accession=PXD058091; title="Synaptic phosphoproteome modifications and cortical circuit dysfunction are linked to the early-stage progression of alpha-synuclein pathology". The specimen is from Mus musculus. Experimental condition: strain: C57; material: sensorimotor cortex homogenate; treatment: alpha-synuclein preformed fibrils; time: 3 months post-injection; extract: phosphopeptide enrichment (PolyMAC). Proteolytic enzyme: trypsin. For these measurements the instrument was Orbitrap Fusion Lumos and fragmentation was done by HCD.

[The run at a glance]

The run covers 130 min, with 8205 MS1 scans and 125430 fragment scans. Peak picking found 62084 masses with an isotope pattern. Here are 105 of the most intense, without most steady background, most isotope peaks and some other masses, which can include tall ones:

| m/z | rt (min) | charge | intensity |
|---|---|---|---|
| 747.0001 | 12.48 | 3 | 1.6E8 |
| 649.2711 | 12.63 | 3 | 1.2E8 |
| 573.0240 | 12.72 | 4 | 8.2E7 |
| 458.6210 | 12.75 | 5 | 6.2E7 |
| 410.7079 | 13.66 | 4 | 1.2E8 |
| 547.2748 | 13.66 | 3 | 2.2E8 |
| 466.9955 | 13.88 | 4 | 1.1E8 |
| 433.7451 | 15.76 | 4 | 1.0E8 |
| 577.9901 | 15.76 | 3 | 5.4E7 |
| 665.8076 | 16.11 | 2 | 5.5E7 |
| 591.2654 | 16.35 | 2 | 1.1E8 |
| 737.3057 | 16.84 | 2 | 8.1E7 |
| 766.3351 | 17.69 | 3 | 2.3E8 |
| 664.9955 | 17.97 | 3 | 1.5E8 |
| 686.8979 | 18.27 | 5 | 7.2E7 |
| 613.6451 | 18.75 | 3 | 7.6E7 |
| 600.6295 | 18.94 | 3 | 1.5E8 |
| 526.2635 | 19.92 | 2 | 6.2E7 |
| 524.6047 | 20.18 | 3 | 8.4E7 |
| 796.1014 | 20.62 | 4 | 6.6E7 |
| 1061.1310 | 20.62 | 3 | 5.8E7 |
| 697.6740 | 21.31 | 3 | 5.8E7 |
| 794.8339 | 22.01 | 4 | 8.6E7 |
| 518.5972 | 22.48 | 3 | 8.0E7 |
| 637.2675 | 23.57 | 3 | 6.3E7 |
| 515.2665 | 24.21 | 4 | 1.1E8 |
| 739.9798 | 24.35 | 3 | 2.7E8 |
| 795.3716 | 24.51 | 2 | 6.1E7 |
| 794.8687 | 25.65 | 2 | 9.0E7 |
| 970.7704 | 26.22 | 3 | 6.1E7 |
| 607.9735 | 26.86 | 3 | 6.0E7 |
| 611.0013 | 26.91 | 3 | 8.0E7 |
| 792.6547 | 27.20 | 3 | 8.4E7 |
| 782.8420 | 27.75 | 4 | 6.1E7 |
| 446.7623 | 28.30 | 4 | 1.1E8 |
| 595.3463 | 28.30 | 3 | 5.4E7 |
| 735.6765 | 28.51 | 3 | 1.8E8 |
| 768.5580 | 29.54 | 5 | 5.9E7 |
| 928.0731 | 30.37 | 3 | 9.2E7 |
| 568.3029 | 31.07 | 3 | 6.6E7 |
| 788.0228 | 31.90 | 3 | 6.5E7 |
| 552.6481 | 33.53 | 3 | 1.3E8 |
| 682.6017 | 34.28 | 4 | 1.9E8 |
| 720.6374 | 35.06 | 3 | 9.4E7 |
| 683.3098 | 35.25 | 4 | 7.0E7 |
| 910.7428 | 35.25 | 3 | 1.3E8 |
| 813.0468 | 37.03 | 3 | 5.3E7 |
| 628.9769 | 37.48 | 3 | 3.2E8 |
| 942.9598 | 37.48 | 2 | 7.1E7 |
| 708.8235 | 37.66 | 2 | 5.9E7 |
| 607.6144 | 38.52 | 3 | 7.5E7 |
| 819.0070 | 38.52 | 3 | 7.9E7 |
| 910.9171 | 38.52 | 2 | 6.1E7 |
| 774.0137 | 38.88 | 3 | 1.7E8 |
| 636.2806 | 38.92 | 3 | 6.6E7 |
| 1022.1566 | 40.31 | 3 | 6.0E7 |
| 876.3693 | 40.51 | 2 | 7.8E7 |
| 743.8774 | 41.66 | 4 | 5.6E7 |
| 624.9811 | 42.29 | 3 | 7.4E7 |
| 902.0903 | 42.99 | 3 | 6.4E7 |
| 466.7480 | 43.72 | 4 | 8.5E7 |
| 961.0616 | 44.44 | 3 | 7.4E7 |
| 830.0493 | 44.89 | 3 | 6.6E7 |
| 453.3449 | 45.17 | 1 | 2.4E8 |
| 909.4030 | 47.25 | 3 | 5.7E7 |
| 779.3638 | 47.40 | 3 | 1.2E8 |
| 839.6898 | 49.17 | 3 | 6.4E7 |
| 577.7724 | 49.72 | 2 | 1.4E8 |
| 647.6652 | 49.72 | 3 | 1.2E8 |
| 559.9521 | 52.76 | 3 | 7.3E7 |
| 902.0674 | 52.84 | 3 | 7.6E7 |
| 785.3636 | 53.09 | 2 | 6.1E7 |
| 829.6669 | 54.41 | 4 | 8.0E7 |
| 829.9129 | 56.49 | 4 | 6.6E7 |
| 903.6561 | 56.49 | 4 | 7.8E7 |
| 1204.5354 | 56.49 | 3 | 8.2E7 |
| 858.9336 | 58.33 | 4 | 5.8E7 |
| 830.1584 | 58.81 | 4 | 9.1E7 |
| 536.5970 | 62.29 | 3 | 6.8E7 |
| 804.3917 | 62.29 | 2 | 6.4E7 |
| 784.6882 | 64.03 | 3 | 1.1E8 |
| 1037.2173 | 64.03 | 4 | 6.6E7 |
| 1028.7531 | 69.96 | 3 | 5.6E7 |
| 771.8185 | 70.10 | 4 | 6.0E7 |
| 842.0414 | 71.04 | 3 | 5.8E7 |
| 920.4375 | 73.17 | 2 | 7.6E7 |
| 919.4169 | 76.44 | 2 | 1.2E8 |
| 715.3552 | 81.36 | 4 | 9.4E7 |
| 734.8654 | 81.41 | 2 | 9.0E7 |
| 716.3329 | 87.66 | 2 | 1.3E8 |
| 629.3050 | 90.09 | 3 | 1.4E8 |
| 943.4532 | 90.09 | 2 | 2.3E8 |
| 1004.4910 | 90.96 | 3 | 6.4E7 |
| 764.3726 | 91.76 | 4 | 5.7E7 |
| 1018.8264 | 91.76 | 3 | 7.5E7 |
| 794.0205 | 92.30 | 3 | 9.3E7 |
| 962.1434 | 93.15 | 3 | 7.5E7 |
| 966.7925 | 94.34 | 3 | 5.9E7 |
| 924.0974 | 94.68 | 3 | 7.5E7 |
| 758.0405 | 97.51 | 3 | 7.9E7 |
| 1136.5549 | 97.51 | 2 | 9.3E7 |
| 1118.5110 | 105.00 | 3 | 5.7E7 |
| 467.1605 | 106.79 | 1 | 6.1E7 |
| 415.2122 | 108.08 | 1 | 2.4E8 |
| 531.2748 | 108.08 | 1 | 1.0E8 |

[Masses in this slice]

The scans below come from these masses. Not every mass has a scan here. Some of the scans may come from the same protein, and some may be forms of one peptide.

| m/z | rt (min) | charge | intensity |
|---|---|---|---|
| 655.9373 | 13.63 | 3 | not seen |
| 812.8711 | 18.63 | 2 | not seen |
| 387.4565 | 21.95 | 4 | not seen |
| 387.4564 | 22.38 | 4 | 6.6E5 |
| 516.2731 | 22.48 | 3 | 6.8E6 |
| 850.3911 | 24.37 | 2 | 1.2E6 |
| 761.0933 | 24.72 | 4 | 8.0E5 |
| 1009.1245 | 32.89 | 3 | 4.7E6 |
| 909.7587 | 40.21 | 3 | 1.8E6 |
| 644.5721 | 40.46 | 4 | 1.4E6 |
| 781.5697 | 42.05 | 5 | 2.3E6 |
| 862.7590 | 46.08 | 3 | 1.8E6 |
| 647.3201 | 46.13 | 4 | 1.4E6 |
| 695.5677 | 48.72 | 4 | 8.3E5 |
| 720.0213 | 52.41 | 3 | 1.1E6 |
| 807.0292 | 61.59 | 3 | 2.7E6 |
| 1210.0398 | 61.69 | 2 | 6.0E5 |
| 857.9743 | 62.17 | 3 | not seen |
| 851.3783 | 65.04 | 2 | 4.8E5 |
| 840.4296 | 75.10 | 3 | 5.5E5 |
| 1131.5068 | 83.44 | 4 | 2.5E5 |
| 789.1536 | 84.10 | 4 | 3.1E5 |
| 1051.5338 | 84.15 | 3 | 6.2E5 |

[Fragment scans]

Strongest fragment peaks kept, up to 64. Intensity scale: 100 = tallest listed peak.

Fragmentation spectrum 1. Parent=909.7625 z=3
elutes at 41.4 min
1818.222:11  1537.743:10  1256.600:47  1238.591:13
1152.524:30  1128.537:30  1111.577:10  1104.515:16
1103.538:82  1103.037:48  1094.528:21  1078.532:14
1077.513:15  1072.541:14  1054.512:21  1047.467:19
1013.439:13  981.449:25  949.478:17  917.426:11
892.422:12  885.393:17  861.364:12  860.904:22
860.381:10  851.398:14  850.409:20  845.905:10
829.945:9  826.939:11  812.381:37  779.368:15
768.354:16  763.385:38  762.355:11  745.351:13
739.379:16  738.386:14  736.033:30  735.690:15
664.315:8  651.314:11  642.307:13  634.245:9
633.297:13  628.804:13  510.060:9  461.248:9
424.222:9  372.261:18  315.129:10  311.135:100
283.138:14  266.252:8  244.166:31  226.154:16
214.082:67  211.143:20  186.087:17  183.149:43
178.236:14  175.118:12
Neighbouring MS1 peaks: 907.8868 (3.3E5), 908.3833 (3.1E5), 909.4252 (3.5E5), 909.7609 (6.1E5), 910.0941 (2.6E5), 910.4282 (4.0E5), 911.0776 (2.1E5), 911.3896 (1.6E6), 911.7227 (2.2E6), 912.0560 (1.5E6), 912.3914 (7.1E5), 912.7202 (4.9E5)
ID: unknown

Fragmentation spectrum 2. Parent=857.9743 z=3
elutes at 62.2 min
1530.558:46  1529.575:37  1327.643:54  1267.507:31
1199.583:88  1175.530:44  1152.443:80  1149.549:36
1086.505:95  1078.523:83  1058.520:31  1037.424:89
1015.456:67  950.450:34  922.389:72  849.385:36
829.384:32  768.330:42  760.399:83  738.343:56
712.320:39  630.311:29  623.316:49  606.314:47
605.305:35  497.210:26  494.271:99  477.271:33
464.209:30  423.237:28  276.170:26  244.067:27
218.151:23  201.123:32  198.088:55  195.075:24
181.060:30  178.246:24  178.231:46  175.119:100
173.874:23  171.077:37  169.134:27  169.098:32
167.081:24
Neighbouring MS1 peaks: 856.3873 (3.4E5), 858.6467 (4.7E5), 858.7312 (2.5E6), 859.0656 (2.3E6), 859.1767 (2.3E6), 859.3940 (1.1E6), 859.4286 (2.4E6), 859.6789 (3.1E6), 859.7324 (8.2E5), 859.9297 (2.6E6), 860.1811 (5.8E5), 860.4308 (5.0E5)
ID: QS(ph)TSADFKDFDDDS(ph)DDEATFR
Reliability: 0.55
Other possibilities: QSTS(ph)ADFKDFDDDS(ph)DDEATFR, 0.30; QST(ph)SADFKDFDDDS(ph)DDEATFR, 0.15
These differ only in where the modification sits.
Ions assigned for the leading candidate: y1 = 175.12, y3 = 423.24, y4 = 494.27, y5 = 623.32, y6 = 738.34, y5-18 = 605.31, y8-98 = 922.39, y9-98 = 1037.42, y10-98 = 1152.44, y13-98 = 1529.58, b2-98 = 198.09

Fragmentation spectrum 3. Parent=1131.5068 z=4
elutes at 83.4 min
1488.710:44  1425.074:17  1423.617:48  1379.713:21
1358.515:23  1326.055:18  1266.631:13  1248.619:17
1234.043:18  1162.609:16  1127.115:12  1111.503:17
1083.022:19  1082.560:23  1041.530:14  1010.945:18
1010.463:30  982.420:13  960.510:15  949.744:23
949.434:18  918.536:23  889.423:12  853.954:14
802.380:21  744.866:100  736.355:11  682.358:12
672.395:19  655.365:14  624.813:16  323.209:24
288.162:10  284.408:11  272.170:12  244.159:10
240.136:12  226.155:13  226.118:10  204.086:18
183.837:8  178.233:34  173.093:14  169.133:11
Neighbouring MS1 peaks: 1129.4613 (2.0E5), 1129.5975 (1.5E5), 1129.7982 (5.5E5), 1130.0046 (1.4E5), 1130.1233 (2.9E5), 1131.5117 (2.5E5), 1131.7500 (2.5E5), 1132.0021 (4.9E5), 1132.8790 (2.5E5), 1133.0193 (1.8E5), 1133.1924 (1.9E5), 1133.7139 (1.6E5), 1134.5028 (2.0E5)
ID: AEPPKPEVVDSTESIPVS(ph)DEDSDAMVDDPNDEDFVPFRPR
Reliability: 0.45
Other possibilities: another sequence or form, 0.55
Ions assigned: y2 = 272.17, y5 = 672.40, y7 = 918.54, y9 = 1162.61, y12 = 1488.71, y12(2+) = 744.87, y13(2+) = 802.38, y17(2+) = 1010.46, y19(2+) = 1111.50, y5-17 = 655.37, y12-17(2+) = 736.36, y25-98(2+) = 1423.62, a2 = 173.09, int. PK = 226.16, int. PPK = 323.21

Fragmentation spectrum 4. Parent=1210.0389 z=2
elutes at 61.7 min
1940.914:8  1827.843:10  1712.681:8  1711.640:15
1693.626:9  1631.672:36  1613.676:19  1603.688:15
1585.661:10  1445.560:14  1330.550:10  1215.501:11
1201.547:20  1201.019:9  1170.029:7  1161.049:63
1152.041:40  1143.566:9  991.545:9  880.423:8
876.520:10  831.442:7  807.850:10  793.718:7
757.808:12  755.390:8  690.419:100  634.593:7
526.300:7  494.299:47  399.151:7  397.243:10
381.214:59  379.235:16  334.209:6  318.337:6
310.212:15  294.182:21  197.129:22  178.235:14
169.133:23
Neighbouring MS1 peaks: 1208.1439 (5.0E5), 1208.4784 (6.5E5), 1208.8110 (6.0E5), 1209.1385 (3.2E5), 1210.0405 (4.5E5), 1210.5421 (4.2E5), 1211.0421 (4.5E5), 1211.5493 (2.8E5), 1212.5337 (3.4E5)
ID: ESEAQDS(ph)VSRGSDDSVPVISFK
Reliability: 0.40
Other possibilities: ESEAQDSVS(ph)RGSDDSVPVISFK, 0.25; ESEAQDSVSRGS(ph)DDSVPVISFK, 0.20; another sequence or form, 0.15
These differ only in where the modification sits.
Ions assigned for the leading candidate: y2 = 294.18, y3 = 381.21, y4 = 494.30, y6 = 690.42, y8 = 876.52, y9 = 991.55, y16(2+) = 880.42, b4-18 = 399.15, b13-98 = 1330.55, b16-98 = 1631.67, b16-18 = 1711.64, parent-98(2+) = 1161.05, int. VP-28 = 169.13, int. VP = 197.13, int. PVI = 310.21, int. PVIS = 397.24

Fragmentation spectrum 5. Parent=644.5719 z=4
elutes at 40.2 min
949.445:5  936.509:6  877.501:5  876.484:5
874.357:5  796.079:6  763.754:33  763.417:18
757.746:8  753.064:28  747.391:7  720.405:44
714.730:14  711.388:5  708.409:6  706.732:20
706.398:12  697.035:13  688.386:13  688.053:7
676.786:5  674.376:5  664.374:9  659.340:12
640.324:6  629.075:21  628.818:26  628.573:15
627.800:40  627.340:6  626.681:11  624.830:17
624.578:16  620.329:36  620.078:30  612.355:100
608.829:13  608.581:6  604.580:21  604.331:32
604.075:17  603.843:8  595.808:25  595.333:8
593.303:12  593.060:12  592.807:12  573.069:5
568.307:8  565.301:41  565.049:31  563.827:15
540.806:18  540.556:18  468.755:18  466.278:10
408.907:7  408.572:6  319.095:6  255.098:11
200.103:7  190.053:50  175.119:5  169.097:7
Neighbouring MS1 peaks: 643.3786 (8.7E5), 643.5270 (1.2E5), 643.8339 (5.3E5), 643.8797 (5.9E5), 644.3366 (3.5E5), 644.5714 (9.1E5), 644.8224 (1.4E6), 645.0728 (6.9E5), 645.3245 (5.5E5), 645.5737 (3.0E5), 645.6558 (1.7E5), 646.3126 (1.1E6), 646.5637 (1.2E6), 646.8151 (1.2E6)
ID: (ac)-M(ox)EPALGSERRS(ph)PPGPGVPRPPPR
Reliability: 0.75
Other possibilities: (ac)-M(ox)EPALGS(ph)ERRSPPGPGVPRPPPR, 0.15
These differ only in where the modification sits.
Ions assigned for the leading candidate: y1 = 175.12, y4 = 466.28, y11(2+) = 563.83, y12(2+) = 612.36, y12(3+) = 408.57, y15(3+) = 568.31, y17(3+) = 640.32, y18(3+) = 659.34, y19(3+) = 697.04, y21(3+) = 753.06, y21(4+) = 565.05, y22(3+) = 796.08, b1 = 190.05, b2 = 319.10, b11(2+) = 676.79, y12-17(2+) = 603.84, b2-64 = 255.10, b11-98(2+) = 627.80, parent-98(4+) = 620.08, parent-64(4+) = 628.57, y12(3+) isotope = 408.91, y21(4+) isotope = 565.30, parent-98(4+) isotope = 620.33, parent-64(4+) isotope = 628.82, parent-64(4+) 2nd isotope = 629.08

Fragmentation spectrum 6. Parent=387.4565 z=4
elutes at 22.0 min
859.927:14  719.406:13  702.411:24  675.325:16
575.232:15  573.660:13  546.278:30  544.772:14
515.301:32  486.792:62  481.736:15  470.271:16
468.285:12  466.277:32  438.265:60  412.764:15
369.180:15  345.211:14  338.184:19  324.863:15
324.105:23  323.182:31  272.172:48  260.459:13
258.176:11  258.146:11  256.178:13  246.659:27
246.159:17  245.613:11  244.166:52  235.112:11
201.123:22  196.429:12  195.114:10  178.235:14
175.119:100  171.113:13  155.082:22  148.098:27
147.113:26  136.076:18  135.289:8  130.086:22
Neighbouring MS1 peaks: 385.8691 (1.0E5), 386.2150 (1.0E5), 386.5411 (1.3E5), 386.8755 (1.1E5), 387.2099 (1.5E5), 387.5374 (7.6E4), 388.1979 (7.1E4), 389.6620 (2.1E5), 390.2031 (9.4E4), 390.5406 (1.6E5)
ID: RS(ph)PPGPGVPRPPPR
Reliability: 0.99
Ions assigned: y1 = 175.12, y2 = 272.17, y4 = 466.28, y8(2+) = 438.27, y9(2+) = 486.79, y9(3+) = 324.86, y10(2+) = 515.30, b2 = 324.11, b5 = 575.23, y6-17 = 702.41, b3-98 = 323.18, int. PG = 155.08, int. PP = 195.11

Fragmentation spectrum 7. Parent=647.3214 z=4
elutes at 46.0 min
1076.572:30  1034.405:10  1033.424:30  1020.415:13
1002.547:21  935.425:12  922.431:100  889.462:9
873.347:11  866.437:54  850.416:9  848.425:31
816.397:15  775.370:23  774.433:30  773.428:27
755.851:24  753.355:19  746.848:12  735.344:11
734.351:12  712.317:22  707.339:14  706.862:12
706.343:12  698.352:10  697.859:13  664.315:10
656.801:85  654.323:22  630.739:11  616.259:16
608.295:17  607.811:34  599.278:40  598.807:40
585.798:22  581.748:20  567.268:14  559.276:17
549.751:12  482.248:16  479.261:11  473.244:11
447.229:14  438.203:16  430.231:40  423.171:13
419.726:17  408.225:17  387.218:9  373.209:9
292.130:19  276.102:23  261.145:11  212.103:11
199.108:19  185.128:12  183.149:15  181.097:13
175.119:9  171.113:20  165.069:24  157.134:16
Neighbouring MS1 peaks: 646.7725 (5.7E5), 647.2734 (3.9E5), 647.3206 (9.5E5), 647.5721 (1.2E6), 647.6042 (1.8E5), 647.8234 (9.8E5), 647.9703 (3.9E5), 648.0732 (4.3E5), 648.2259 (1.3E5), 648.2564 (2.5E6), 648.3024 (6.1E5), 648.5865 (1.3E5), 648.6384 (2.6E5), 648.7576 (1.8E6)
ID: ALEQSHSLPLPTPSSTS(ph)PTKGNTR
Reliability: 0.45
Other possibilities: ALEQSHSLPLPTPSS(ph)TSPTKGNTR, 0.20; ALEQSHSLPLPTPS(ph)STSPTKGNTR, 0.10; ALEQSHSLPLPTPSST(ph)SPTKGNTR, 0.10
These differ only in where the modification sits.
Ions assigned for the leading candidate: y1 = 175.12, y4 = 447.23, y7 = 773.43, y7(2+) = 387.22, y12(2+) = 656.80, y12(3+) = 438.20, y14(2+) = 755.85, b2 = 185.13, b7 = 753.36, b8 = 866.44, b9(2+) = 482.25, b10 = 1076.57, y11-98(2+) = 559.28, y12-98(2+) = 607.81, y14-98(2+) = 706.86, y14-18(2+) = 746.85, b7-18 = 735.34, b8-18 = 848.43, b9-18(2+) = 473.24, a2 = 157.13, int. PT-28 = 171.11, int. PT-18 = 181.10, int. PT = 199.11

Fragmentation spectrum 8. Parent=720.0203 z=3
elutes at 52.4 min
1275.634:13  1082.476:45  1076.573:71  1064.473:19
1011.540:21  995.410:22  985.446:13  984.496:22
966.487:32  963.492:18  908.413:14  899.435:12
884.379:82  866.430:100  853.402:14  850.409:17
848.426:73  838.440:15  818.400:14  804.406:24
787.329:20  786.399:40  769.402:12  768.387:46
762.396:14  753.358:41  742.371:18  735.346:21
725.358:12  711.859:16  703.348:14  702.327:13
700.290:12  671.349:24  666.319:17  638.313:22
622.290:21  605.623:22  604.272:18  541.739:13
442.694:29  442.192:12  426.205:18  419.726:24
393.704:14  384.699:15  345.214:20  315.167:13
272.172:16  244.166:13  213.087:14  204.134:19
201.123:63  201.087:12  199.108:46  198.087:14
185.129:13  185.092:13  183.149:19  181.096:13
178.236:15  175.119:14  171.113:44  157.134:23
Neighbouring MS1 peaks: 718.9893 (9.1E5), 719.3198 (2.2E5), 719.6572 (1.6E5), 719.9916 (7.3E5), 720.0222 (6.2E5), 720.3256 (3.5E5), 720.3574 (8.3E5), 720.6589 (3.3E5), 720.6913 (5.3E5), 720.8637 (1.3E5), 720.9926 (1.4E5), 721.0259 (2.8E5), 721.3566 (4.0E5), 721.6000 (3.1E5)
ID: ALEQSHSLPLPTPSSTS(ph)PTK
Reliability: 0.80
Other possibilities: ALEQSHSLPLPTPSS(ph)TSPTK, 0.10; ALEQSHSLPLPTPSST(ph)SPTK, 0.10
These differ only in where the modification sits.
Ions assigned for the leading candidate: y3 = 345.21, y6 = 700.29, y7 = 787.33, y8 = 884.38, y8(2+) = 442.69, y10 = 1082.48, y10(2+) = 541.74, y13(2+) = 703.35, b2 = 185.13, b6 = 666.32, b7 = 753.36, b8 = 866.43, b9 = 963.49, b10 = 1076.57, y8-98 = 786.40, y8-98(2+) = 393.70, y10-98 = 984.50, y10-18 = 1064.47, y16-17(2+) = 850.41, b7-18 = 735.35, b8-18 = 848.43, a2 = 157.13, a7 = 725.36, a8 = 838.44, int. PT-28 = 171.11, int. PT-18 = 181.10, int. PS = 185.09, int. PT = 199.11, int. SL = 201.12

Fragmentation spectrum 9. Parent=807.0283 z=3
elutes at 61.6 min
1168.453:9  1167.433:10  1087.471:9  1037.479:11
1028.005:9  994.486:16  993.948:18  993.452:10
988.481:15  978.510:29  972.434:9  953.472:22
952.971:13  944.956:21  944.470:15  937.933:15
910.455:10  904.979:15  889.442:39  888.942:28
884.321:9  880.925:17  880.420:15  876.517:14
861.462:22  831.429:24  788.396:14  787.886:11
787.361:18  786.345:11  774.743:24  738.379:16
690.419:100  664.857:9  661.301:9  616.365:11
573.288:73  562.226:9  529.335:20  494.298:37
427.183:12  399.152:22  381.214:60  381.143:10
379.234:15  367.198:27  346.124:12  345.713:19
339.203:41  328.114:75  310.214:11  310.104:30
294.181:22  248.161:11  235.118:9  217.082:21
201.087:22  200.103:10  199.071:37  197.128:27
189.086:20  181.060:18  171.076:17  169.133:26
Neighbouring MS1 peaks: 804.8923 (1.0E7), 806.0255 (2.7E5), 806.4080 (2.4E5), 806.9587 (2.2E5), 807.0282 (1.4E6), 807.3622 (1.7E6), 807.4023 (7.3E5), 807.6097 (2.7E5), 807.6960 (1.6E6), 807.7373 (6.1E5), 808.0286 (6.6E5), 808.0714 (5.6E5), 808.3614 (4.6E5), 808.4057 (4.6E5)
ID: ESEAQDSVSRGS(ph)DDSVPVISFK
Reliability: 0.50
Other possibilities: ESEAQDSVS(ph)RGSDDSVPVISFK, 0.40
These differ only in where the modification sits.
Ions assigned for the leading candidate: y2 = 294.18, y3 = 381.21, y4 = 494.30, y6 = 690.42, y6(2+) = 345.71, y8 = 876.52, y14(2+) = 787.36, y16(2+) = 880.42, y17(2+) = 937.93, y19(2+) = 1037.48, b2 = 217.08, b3 = 346.12, y14-98(2+) = 738.38, y16-98(2+) = 831.43, y17-98(2+) = 888.94, y18-98(2+) = 952.97, y18-17(2+) = 993.45, y19-98(2+) = 988.48, b2-18 = 199.07, b3-18 = 328.11, b4-18 = 399.15, a2 = 189.09, int. VP-28 = 169.13, int. VP = 197.13, int. AQ = 200.10, int. EA = 201.09, int. PVI = 310.21, y16(2+) isotope = 880.93, y17-98(2+) isotope = 889.44, y18-98(2+) isotope = 953.47, y18-17(2+) isotope = 993.95

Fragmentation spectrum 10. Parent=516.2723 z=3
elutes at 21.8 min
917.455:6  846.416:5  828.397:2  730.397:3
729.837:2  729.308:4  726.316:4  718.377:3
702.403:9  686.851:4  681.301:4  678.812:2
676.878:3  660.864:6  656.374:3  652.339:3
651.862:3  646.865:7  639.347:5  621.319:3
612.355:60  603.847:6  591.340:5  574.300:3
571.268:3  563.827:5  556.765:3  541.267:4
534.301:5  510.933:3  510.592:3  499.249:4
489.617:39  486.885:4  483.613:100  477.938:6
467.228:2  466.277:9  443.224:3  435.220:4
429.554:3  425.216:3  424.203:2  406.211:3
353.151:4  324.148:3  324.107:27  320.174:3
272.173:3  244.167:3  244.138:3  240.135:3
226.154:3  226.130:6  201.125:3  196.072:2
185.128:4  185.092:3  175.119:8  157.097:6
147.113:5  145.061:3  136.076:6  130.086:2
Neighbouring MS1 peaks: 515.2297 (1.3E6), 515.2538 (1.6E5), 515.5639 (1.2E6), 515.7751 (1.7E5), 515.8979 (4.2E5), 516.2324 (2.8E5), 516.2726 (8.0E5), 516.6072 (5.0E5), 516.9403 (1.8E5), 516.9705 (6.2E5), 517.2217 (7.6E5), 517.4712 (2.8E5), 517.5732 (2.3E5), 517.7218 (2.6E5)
The same neutral mass as scan 6, in a different charge state and at about the same time. Shared peaks include that scan's b2, y1, y2 and y4.
ID: RS(ph)PPGPGVPRPPPR
Reliability: 0.99
Ions assigned: y1 = 175.12, y2 = 272.17, y4 = 466.28, y11(2+) = 563.83, y12(2+) = 612.36, b2 = 324.11, b7 = 729.31, b10(2+) = 541.27, b13(2+) = 686.85, y6-17 = 702.40, y12-17(2+) = 603.85, y13-98(2+) = 646.87, b2-98 = 226.13, b8-98 = 730.40, parent-98(3+) = 483.61, parent-17(3+) = 510.59, int. GV = 157.10, int. PPGPG = 406.21

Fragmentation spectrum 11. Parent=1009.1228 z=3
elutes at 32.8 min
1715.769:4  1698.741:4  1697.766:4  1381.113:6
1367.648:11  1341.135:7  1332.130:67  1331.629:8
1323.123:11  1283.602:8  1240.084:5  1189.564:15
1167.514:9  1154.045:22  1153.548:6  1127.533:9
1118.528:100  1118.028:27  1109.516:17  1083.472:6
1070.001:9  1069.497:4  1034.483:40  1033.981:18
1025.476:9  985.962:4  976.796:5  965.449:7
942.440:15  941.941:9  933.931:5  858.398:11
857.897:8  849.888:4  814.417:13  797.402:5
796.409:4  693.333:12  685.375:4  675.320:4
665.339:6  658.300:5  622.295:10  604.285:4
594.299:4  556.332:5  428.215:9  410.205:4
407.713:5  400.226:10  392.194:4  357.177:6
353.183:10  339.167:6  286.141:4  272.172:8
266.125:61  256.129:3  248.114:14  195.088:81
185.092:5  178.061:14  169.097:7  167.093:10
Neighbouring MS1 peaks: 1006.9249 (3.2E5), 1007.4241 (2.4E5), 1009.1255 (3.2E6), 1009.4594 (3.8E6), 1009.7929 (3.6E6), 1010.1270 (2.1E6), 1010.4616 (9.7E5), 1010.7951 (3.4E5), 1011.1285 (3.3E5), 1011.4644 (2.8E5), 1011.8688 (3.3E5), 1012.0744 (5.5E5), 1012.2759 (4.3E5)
ID: GHAPSTAAPAPSPAPMSSS(ph)VQSDEERQPR
Reliability: 0.25
Other possibilities: GHAPSTAAPAPSPAPMSS(ph)SVQSDEERQPR, 0.20; GHAPSTAAPAPSPAPMS(ph)SSVQSDEERQPR, 0.20; GHAPSTAAPAPSPAPMSSSVQS(ph)DEERQPR, 0.15
These differ only in where the modification sits.
Ions assigned for the leading candidate: y2 = 272.17, y4 = 556.33, y5 = 685.38, y6 = 814.42, y6(2+) = 407.71, b2 = 195.09, b3 = 266.13, b7 = 622.30, b8 = 693.33, y6-18 = 796.41, y15-98(2+) = 857.90, y17-98(2+) = 941.94, y19-98(2+) = 1033.98, y20-98(2+) = 1069.50, y21-98(2+) = 1118.03, y22-98(2+) = 1153.55, y26-98(2+) = 1331.63, b3-18 = 248.11, b7-18 = 604.29, b8-18 = 675.32, a2 = 167.09, a7 = 594.30, a8 = 665.34, int. APS = 256.13, int. PST = 286.14, int. PAPS = 353.18, int. APST = 357.18, int. PSTAA = 428.22, y15-98(2+) isotope = 858.40, y17-98(2+) isotope = 942.44, y19-98(2+) isotope = 1034.48, y20-98(2+) isotope = 1070.00

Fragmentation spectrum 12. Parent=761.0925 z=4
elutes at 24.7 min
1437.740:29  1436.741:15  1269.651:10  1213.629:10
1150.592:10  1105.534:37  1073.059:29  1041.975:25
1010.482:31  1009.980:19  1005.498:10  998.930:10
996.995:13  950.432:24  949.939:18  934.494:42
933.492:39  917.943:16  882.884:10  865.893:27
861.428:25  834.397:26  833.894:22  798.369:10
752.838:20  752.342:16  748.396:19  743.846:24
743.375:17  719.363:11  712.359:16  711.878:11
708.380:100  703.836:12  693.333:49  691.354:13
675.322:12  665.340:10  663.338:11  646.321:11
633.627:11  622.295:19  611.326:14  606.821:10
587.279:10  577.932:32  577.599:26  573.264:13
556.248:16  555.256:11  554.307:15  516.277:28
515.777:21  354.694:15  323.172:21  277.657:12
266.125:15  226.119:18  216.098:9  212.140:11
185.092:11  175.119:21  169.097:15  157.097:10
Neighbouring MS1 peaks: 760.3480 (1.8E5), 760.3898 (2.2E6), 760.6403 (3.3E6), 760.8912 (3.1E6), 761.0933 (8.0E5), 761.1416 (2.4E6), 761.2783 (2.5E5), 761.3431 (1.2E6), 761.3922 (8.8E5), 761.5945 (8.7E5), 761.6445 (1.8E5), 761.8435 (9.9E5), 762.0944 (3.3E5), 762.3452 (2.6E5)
ID: GHAPSTAAPAPSPAPM(ox)S(ph)SSVQSDEERQPR
Reliability: 0.25
Other possibilities: GHAPSTAAPAPSPAPM(ox)SS(ph)SVQSDEERQPR, 0.25; GHAPSTAAPAPSPAPM(ox)SSS(ph)VQSDEERQPR, 0.20; GHAPSTAAPAPSPAPM(ox)SSSVQS(ph)DEERQPR, 0.15
These differ only in where the modification sits.
Ions assigned for the leading candidate: y1 = 175.12, y17(2+) = 998.93, b3 = 266.13, b7 = 622.30, b8 = 693.33, b10 = 861.43, y13-98(2+) = 743.85, y15-98(2+) = 865.89, y17-98(2+) = 949.94, y19-98(2+) = 1041.98, b8-18 = 675.32, a8 = 665.34
Probably mixed in: QTSQQPAGPPAQQRPPPQGGPPQPGPGPQR (4+, m/z 760.39): y5 = 554.31, b5 = 573.26, y6 = 611.33, y7 = 708.38, y9 = 933.49

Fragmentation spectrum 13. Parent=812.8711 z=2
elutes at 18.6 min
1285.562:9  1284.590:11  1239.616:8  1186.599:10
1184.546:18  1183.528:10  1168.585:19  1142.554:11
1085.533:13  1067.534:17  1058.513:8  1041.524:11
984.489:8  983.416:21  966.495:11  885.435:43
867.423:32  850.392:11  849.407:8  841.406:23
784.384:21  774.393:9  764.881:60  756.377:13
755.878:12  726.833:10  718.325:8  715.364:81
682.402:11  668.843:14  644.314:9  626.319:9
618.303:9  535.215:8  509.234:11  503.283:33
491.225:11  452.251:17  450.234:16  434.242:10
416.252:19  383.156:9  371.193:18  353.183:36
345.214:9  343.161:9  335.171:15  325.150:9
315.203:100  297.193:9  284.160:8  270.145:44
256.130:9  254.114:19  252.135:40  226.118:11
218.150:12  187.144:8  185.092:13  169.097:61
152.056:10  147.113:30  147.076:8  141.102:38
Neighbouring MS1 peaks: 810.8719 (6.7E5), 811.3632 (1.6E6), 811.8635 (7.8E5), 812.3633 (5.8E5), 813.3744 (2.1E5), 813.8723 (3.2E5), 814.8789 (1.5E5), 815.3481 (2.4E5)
ID: WPGTTSLS(ph)PDQVEK
Reliability: 0.85
Other possibilities: WPGTTS(ph)LSPDQVEK, 0.05
These differ only in where the modification sits.
Ions assigned for the leading candidate: y1 = 147.11, y4 = 503.28, y5 = 618.30, y6 = 715.36, y10 = 1183.53, y11 = 1284.59, y7-98 = 784.38, y9-98 = 984.49, y11-98 = 1186.60

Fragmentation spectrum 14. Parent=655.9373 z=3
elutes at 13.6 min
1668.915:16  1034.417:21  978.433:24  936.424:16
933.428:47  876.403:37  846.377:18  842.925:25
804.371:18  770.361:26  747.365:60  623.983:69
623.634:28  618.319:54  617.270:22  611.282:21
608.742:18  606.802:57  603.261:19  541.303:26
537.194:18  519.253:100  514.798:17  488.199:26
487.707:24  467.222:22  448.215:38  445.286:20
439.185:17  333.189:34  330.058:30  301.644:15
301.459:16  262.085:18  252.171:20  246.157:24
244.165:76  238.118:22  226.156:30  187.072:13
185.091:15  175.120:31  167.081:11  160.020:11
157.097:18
ID: QHRES(ph)GEGEEEVADSAR
Reliability: 0.99
Ions assigned: y1 = 175.12, y2 = 246.16, y3 = 333.19, y4 = 448.22, y5 = 519.25, y6 = 618.32, y7 = 747.37, y8 = 876.40, b9-17(2+) = 537.19

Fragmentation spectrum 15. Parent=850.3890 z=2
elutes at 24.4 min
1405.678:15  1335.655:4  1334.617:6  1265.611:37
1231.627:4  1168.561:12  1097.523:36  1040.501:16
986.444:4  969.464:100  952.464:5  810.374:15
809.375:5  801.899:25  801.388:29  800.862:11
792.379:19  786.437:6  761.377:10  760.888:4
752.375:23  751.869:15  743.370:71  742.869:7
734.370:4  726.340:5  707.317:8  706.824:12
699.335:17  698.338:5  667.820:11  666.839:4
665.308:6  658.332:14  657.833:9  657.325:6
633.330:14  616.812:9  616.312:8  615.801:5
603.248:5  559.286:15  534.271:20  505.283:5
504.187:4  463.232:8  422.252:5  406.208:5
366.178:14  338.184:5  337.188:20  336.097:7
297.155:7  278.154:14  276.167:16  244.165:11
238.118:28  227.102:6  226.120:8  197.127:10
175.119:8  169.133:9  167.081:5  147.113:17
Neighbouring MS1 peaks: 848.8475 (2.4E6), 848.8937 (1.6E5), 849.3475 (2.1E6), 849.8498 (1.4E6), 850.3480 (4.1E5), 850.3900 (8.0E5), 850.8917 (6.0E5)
ID: VPAS(ph)PAGAPEPSPGETR
Reliability: 0.99
Ions assigned: y1 = 175.12, y2 = 276.17, y5 = 559.29, y7 = 743.37, y9 = 969.46, y10 = 1040.50, y11 = 1097.52, y12 = 1168.56, y13 = 1265.61, y16(2+) = 800.86, b2 = 197.13, b6 = 603.25, y7-17 = 726.34, y14-98(2+) = 667.82, y15-98 = 1405.68, y16-98(2+) = 751.87, b4-98 = 337.19, b8-98 = 633.33, a2 = 169.13, int. PAG = 226.12, int. PE = 227.10, int. PAGA = 297.16, int. PAS(ph) = 336.10, int. PAS(ph)PA = 504.19, y16-98(2+) isotope = 752.38

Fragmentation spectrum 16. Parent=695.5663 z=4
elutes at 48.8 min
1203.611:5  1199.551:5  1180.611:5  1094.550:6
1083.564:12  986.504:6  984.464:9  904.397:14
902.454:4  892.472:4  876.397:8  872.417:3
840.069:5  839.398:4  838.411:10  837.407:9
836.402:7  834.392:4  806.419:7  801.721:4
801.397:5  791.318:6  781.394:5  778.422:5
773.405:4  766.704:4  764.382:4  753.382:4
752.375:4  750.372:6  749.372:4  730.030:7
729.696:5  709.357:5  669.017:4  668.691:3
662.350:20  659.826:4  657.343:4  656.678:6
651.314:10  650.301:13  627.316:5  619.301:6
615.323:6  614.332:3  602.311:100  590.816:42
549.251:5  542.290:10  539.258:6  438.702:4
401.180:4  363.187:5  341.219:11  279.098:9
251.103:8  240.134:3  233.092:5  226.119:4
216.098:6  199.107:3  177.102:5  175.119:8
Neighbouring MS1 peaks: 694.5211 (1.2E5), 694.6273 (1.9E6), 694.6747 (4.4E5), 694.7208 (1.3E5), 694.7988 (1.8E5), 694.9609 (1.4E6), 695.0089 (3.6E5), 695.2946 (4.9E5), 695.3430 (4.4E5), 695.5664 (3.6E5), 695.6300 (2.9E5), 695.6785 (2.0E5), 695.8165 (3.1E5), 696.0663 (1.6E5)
ID: YDSQLS(ph)SNEEKVDPGERPESYLR picked at isotope +1
Reliability: 0.35
Other possibilities: YDS(ph)QLSSNEEKVDPGERPESYLR picked at isotope +1, 0.30; YDSQLSS(ph)NEEKVDPGERPESYLR picked at isotope +1, 0.20
These differ only in where the modification sits.
Ions assigned for the leading candidate: y1 = 175.12, y10 = 1203.61, y10(2+) = 602.31, y11(2+) = 659.83, y12(2+) = 709.36, y13(2+) = 773.41, y15(2+) = 902.45, b2 = 279.10, y11-17(2+) = 651.31, a2 = 251.10

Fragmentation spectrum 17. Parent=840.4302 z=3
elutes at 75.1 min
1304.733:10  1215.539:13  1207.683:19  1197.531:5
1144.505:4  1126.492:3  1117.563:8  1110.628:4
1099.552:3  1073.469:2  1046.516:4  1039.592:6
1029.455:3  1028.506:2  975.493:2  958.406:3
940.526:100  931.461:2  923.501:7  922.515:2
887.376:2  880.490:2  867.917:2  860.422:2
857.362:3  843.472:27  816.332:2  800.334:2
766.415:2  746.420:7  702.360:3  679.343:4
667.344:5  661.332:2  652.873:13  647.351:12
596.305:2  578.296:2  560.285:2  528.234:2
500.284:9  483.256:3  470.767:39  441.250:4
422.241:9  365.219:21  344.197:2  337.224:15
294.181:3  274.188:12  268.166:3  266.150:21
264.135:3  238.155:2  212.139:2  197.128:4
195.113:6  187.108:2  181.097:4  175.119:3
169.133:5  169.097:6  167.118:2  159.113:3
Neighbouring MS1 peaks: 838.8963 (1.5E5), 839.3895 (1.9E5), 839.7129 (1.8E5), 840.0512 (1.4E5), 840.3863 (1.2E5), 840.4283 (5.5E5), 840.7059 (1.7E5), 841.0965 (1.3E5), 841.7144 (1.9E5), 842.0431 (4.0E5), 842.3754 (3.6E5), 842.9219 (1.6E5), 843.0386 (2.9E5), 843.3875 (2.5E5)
ID: none found

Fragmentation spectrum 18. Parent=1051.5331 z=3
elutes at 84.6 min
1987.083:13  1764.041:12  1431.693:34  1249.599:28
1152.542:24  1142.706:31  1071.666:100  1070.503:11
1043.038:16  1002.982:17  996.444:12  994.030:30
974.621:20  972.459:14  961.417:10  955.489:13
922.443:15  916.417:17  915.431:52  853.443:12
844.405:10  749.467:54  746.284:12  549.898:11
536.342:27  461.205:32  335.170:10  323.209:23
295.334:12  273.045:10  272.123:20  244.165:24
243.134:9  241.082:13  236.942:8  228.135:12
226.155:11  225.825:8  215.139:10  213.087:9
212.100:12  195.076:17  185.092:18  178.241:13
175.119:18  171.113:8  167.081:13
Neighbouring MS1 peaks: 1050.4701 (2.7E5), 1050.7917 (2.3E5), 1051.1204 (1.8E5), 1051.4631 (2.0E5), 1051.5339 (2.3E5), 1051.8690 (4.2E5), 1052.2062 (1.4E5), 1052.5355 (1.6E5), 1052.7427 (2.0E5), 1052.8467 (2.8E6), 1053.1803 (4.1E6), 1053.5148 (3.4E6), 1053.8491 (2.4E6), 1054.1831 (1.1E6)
ID: TTSVS(ph)PSAELLPDSTSEEVAPPKPPLPGIR
Reliability: 0.35
Other possibilities: TT(ph)SVSPSAELLPDSTSEEVAPPKPPLPGIR, 0.05; TTS(ph)VSPSAELLPDSTSEEVAPPKPPLPGIR, 0.05; another sequence or form, 0.55
These differ only in where the modification sits.
Ions assigned for the leading candidate: y1 = 175.12, y7 = 749.47, y9 = 974.62, y10 = 1071.67, y10(2+) = 536.34, y11 = 1142.71, y19(2+) = 994.03, b2-18 = 185.09, b3-18 = 272.12, int. PPK = 323.21

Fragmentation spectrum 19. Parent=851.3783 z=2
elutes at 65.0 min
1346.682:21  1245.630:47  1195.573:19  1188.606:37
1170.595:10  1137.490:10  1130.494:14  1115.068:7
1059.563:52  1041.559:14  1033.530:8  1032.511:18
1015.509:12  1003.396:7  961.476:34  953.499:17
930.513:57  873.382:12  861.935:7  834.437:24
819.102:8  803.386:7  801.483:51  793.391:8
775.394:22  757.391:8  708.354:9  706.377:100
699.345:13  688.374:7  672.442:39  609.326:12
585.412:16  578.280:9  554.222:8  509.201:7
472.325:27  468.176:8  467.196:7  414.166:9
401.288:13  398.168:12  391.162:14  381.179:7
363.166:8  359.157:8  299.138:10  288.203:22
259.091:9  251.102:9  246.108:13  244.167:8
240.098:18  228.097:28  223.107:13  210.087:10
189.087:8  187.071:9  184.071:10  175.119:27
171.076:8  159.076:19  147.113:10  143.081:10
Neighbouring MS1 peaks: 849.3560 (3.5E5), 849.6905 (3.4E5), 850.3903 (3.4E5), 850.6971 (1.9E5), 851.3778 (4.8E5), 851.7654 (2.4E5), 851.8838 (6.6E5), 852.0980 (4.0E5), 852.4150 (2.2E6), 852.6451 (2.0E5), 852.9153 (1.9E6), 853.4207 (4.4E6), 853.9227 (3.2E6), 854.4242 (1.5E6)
ID: TSS(ph)TGEEEESLAILR
Reliability: 0.80
Other possibilities: TS(ph)STGEEEESLAILR, 0.05; another sequence or form, 0.15
These differ only in where the modification sits.
Ions assigned for the leading candidate: y1 = 175.12, y2 = 288.20, y3 = 401.29, y4 = 472.33, y5 = 585.41, y6 = 672.44, y7 = 801.48, y9 = 1059.56, y10 = 1188.61, y11 = 1245.63, y12 = 1346.68, b2 = 189.09, y9-18 = 1041.56, y10-18 = 1170.60, y13-98(2+) = 708.35, b2-18 = 171.08, b4-98 = 359.16, int. TG = 159.08, int. GE = 187.07, int. EE = 259.09

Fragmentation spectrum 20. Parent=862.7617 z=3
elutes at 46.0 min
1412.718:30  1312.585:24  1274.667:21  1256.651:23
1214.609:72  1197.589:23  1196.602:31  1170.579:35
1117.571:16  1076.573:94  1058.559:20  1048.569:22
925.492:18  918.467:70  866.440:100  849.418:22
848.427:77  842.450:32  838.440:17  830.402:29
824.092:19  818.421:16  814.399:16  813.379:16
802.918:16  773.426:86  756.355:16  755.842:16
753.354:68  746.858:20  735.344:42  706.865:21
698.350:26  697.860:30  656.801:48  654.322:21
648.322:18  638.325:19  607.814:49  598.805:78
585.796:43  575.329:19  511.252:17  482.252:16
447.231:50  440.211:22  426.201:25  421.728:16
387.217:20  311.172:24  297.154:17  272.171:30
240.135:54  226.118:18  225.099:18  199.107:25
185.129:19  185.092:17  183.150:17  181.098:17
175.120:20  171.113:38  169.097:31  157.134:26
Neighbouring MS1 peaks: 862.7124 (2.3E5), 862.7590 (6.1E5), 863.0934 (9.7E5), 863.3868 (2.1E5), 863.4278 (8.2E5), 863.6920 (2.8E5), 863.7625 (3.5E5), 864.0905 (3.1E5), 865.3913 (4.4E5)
ID: ALEQSHSLPLPTPSSTS(ph)PTKGNTR
Reliability: 0.98
Ions assigned: y1 = 175.12, y4 = 447.23, y5 = 575.33, y7 = 773.43, y7(2+) = 387.22, y12 = 1312.59, y12(2+) = 656.80, y14(2+) = 755.84, b2 = 185.13, b7 = 753.35, b8 = 866.44, b9(2+) = 482.25, b10 = 1076.57, b12 = 1274.67, y8-98 = 842.45, y8-98(2+) = 421.73, y11-98 = 1117.57, y12-98 = 1214.61, y12-98(2+) = 607.81, y14-98 = 1412.72, y14-98(2+) = 706.87, b5-18 = 511.25, b6-18 = 648.32, b7-18 = 735.34, b8-18 = 848.43, b8-17 = 849.42, b10-18 = 1058.56, b12-18 = 1256.65, b23-18(2+) = 1197.59, a2 = 157.13, a8 = 838.44, int. PT-28 = 171.11, int. PT-18 = 181.10, int. PS = 185.09, int. PT = 199.11, int. SH = 225.10

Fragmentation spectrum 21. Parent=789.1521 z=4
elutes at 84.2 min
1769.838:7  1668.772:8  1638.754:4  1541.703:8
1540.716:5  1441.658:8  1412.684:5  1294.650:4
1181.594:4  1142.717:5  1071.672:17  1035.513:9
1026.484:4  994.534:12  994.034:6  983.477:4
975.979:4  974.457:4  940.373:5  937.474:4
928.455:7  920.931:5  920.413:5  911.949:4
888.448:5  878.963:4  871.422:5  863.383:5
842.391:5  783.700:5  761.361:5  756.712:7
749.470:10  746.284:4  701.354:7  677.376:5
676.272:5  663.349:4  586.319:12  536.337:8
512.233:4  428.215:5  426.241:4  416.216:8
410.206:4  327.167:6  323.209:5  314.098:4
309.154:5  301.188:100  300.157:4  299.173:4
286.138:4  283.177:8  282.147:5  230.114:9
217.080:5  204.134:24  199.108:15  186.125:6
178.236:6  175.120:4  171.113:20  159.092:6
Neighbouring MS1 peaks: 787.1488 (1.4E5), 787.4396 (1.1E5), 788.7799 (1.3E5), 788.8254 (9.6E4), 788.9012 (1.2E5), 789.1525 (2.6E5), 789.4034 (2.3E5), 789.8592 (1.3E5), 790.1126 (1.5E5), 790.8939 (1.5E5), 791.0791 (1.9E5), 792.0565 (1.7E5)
ID: TTSVS(ph)PSAELLPDSTSEEVAPPKPPLPGIR picked at isotope +1
Reliability: 0.35
Other possibilities: TTS(ph)VSPSAELLPDSTSEEVAPPKPPLPGIR picked at isotope +1, 0.10; TT(ph)SVSPSAELLPDSTSEEVAPPKPPLPGIR picked at isotope +1, 0.05; another sequence or form, 0.50
These differ only in where the modification sits.
Ions assigned for the leading candidate: y1 = 175.12, y7 = 749.47, y10 = 1071.67, y10(2+) = 536.34, y11 = 1142.72, y19(2+) = 994.03, b9 = 940.37, b9-98 = 842.39, y19(2+) isotope = 994.53

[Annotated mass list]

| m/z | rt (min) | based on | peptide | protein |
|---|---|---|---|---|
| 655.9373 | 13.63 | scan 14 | QHRES(ph)GEGEEEVADSAR | Lrrc47 |
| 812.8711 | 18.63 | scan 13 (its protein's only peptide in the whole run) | WPGTTSLS(ph)PDQVEK (site uncertain) | Lrrc37 (rests on one peptide) |
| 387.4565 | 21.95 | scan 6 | RS(ph)PPGPGVPRPPPR | Tmem163 |
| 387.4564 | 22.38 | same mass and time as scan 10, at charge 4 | RS(ph)PPGPGVPRPPPR | Tmem163 |
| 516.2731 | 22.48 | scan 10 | RS(ph)PPGPGVPRPPPR | Tmem163 |
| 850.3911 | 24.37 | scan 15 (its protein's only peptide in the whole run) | VPAS(ph)PAGAPEPSPGETR | Tmem271rt (rests on one peptide) |
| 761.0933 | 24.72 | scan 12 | GHAPSTAAPAPSPAPM(ox)S(ph)SSVQSDEERQPR (site uncertain) | Tmem163 |
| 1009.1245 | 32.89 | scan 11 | GHAPSTAAPAPSPAPMSSS(ph)VQSDEERQPR (site uncertain) | Tmem163 |
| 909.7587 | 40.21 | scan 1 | unknown | - |
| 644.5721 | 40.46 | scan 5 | (ac)-M(ox)EPALGSERRS(ph)PPGPGVPRPPPR (site uncertain) | Tmem163 |
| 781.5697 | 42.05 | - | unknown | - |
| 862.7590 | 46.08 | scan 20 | ALEQSHSLPLPTPSSTS(ph)PTKGNTR | Mcf2l |
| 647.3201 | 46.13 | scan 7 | ALEQSHSLPLPTPSSTS(ph)PTKGNTR (site uncertain) | Mcf2l |
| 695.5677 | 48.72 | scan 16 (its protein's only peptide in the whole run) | YDSQLS(ph)SNEEKVDPGERPESYLR picked at isotope +1 (site uncertain) | Slc39a6 (rests on one peptide) |
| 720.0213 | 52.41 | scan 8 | ALEQSHSLPLPTPSSTS(ph)PTK (site uncertain) | Mcf2l |
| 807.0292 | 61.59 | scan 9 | ESEAQDSVSRGS(ph)DDSVPVISFK (site uncertain) | Rps6kc1 |
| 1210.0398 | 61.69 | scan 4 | ESEAQDS(ph)VSRGSDDSVPVISFK (site uncertain) | Rps6kc1 |
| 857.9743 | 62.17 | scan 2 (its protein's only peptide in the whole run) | QS(ph)TSADFKDFDDDS(ph)DDEATFR (site uncertain) | Pabpc1l2a (rests on one peptide) |
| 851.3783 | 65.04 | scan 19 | TSS(ph)TGEEEESLAILR (site uncertain) | Mcf2l |
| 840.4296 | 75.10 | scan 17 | unknown | - |
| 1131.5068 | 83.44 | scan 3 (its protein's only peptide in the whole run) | AEPPKPEVVDSTESIPVS(ph)DEDSDAMVDDPNDEDFVPFRPR (only a guess) | Zmym3, if the peptide is right (rests on one peptide) |
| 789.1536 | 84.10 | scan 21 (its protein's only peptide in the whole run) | TTSVS(ph)PSAELLPDSTSEEVAPPKPPLPGIR picked at isotope +1 (only a guess) | Rapgef1, if the peptide is right (rests on one peptide) |
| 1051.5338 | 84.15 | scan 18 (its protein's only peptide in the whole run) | TTSVS(ph)PSAELLPDSTSEEVAPPKPPLPGIR (only a guess) | Rapgef1, if the peptide is right (rests on one peptide) |

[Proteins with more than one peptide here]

- Scans 5, 6, 10, 11 and 12: 3 peptides of Transmembrane protein 163 (Tmem163, Q8C996). These scans cover residues 1-52 of its 288 residues.
- Scans 7, 8, 19 and 20: 3 peptides of Guanine nucleotide exchange factor DBS (Mcf2l, Q64096). These scans cover residues 619-633 and 960-983 of its 1149 residues.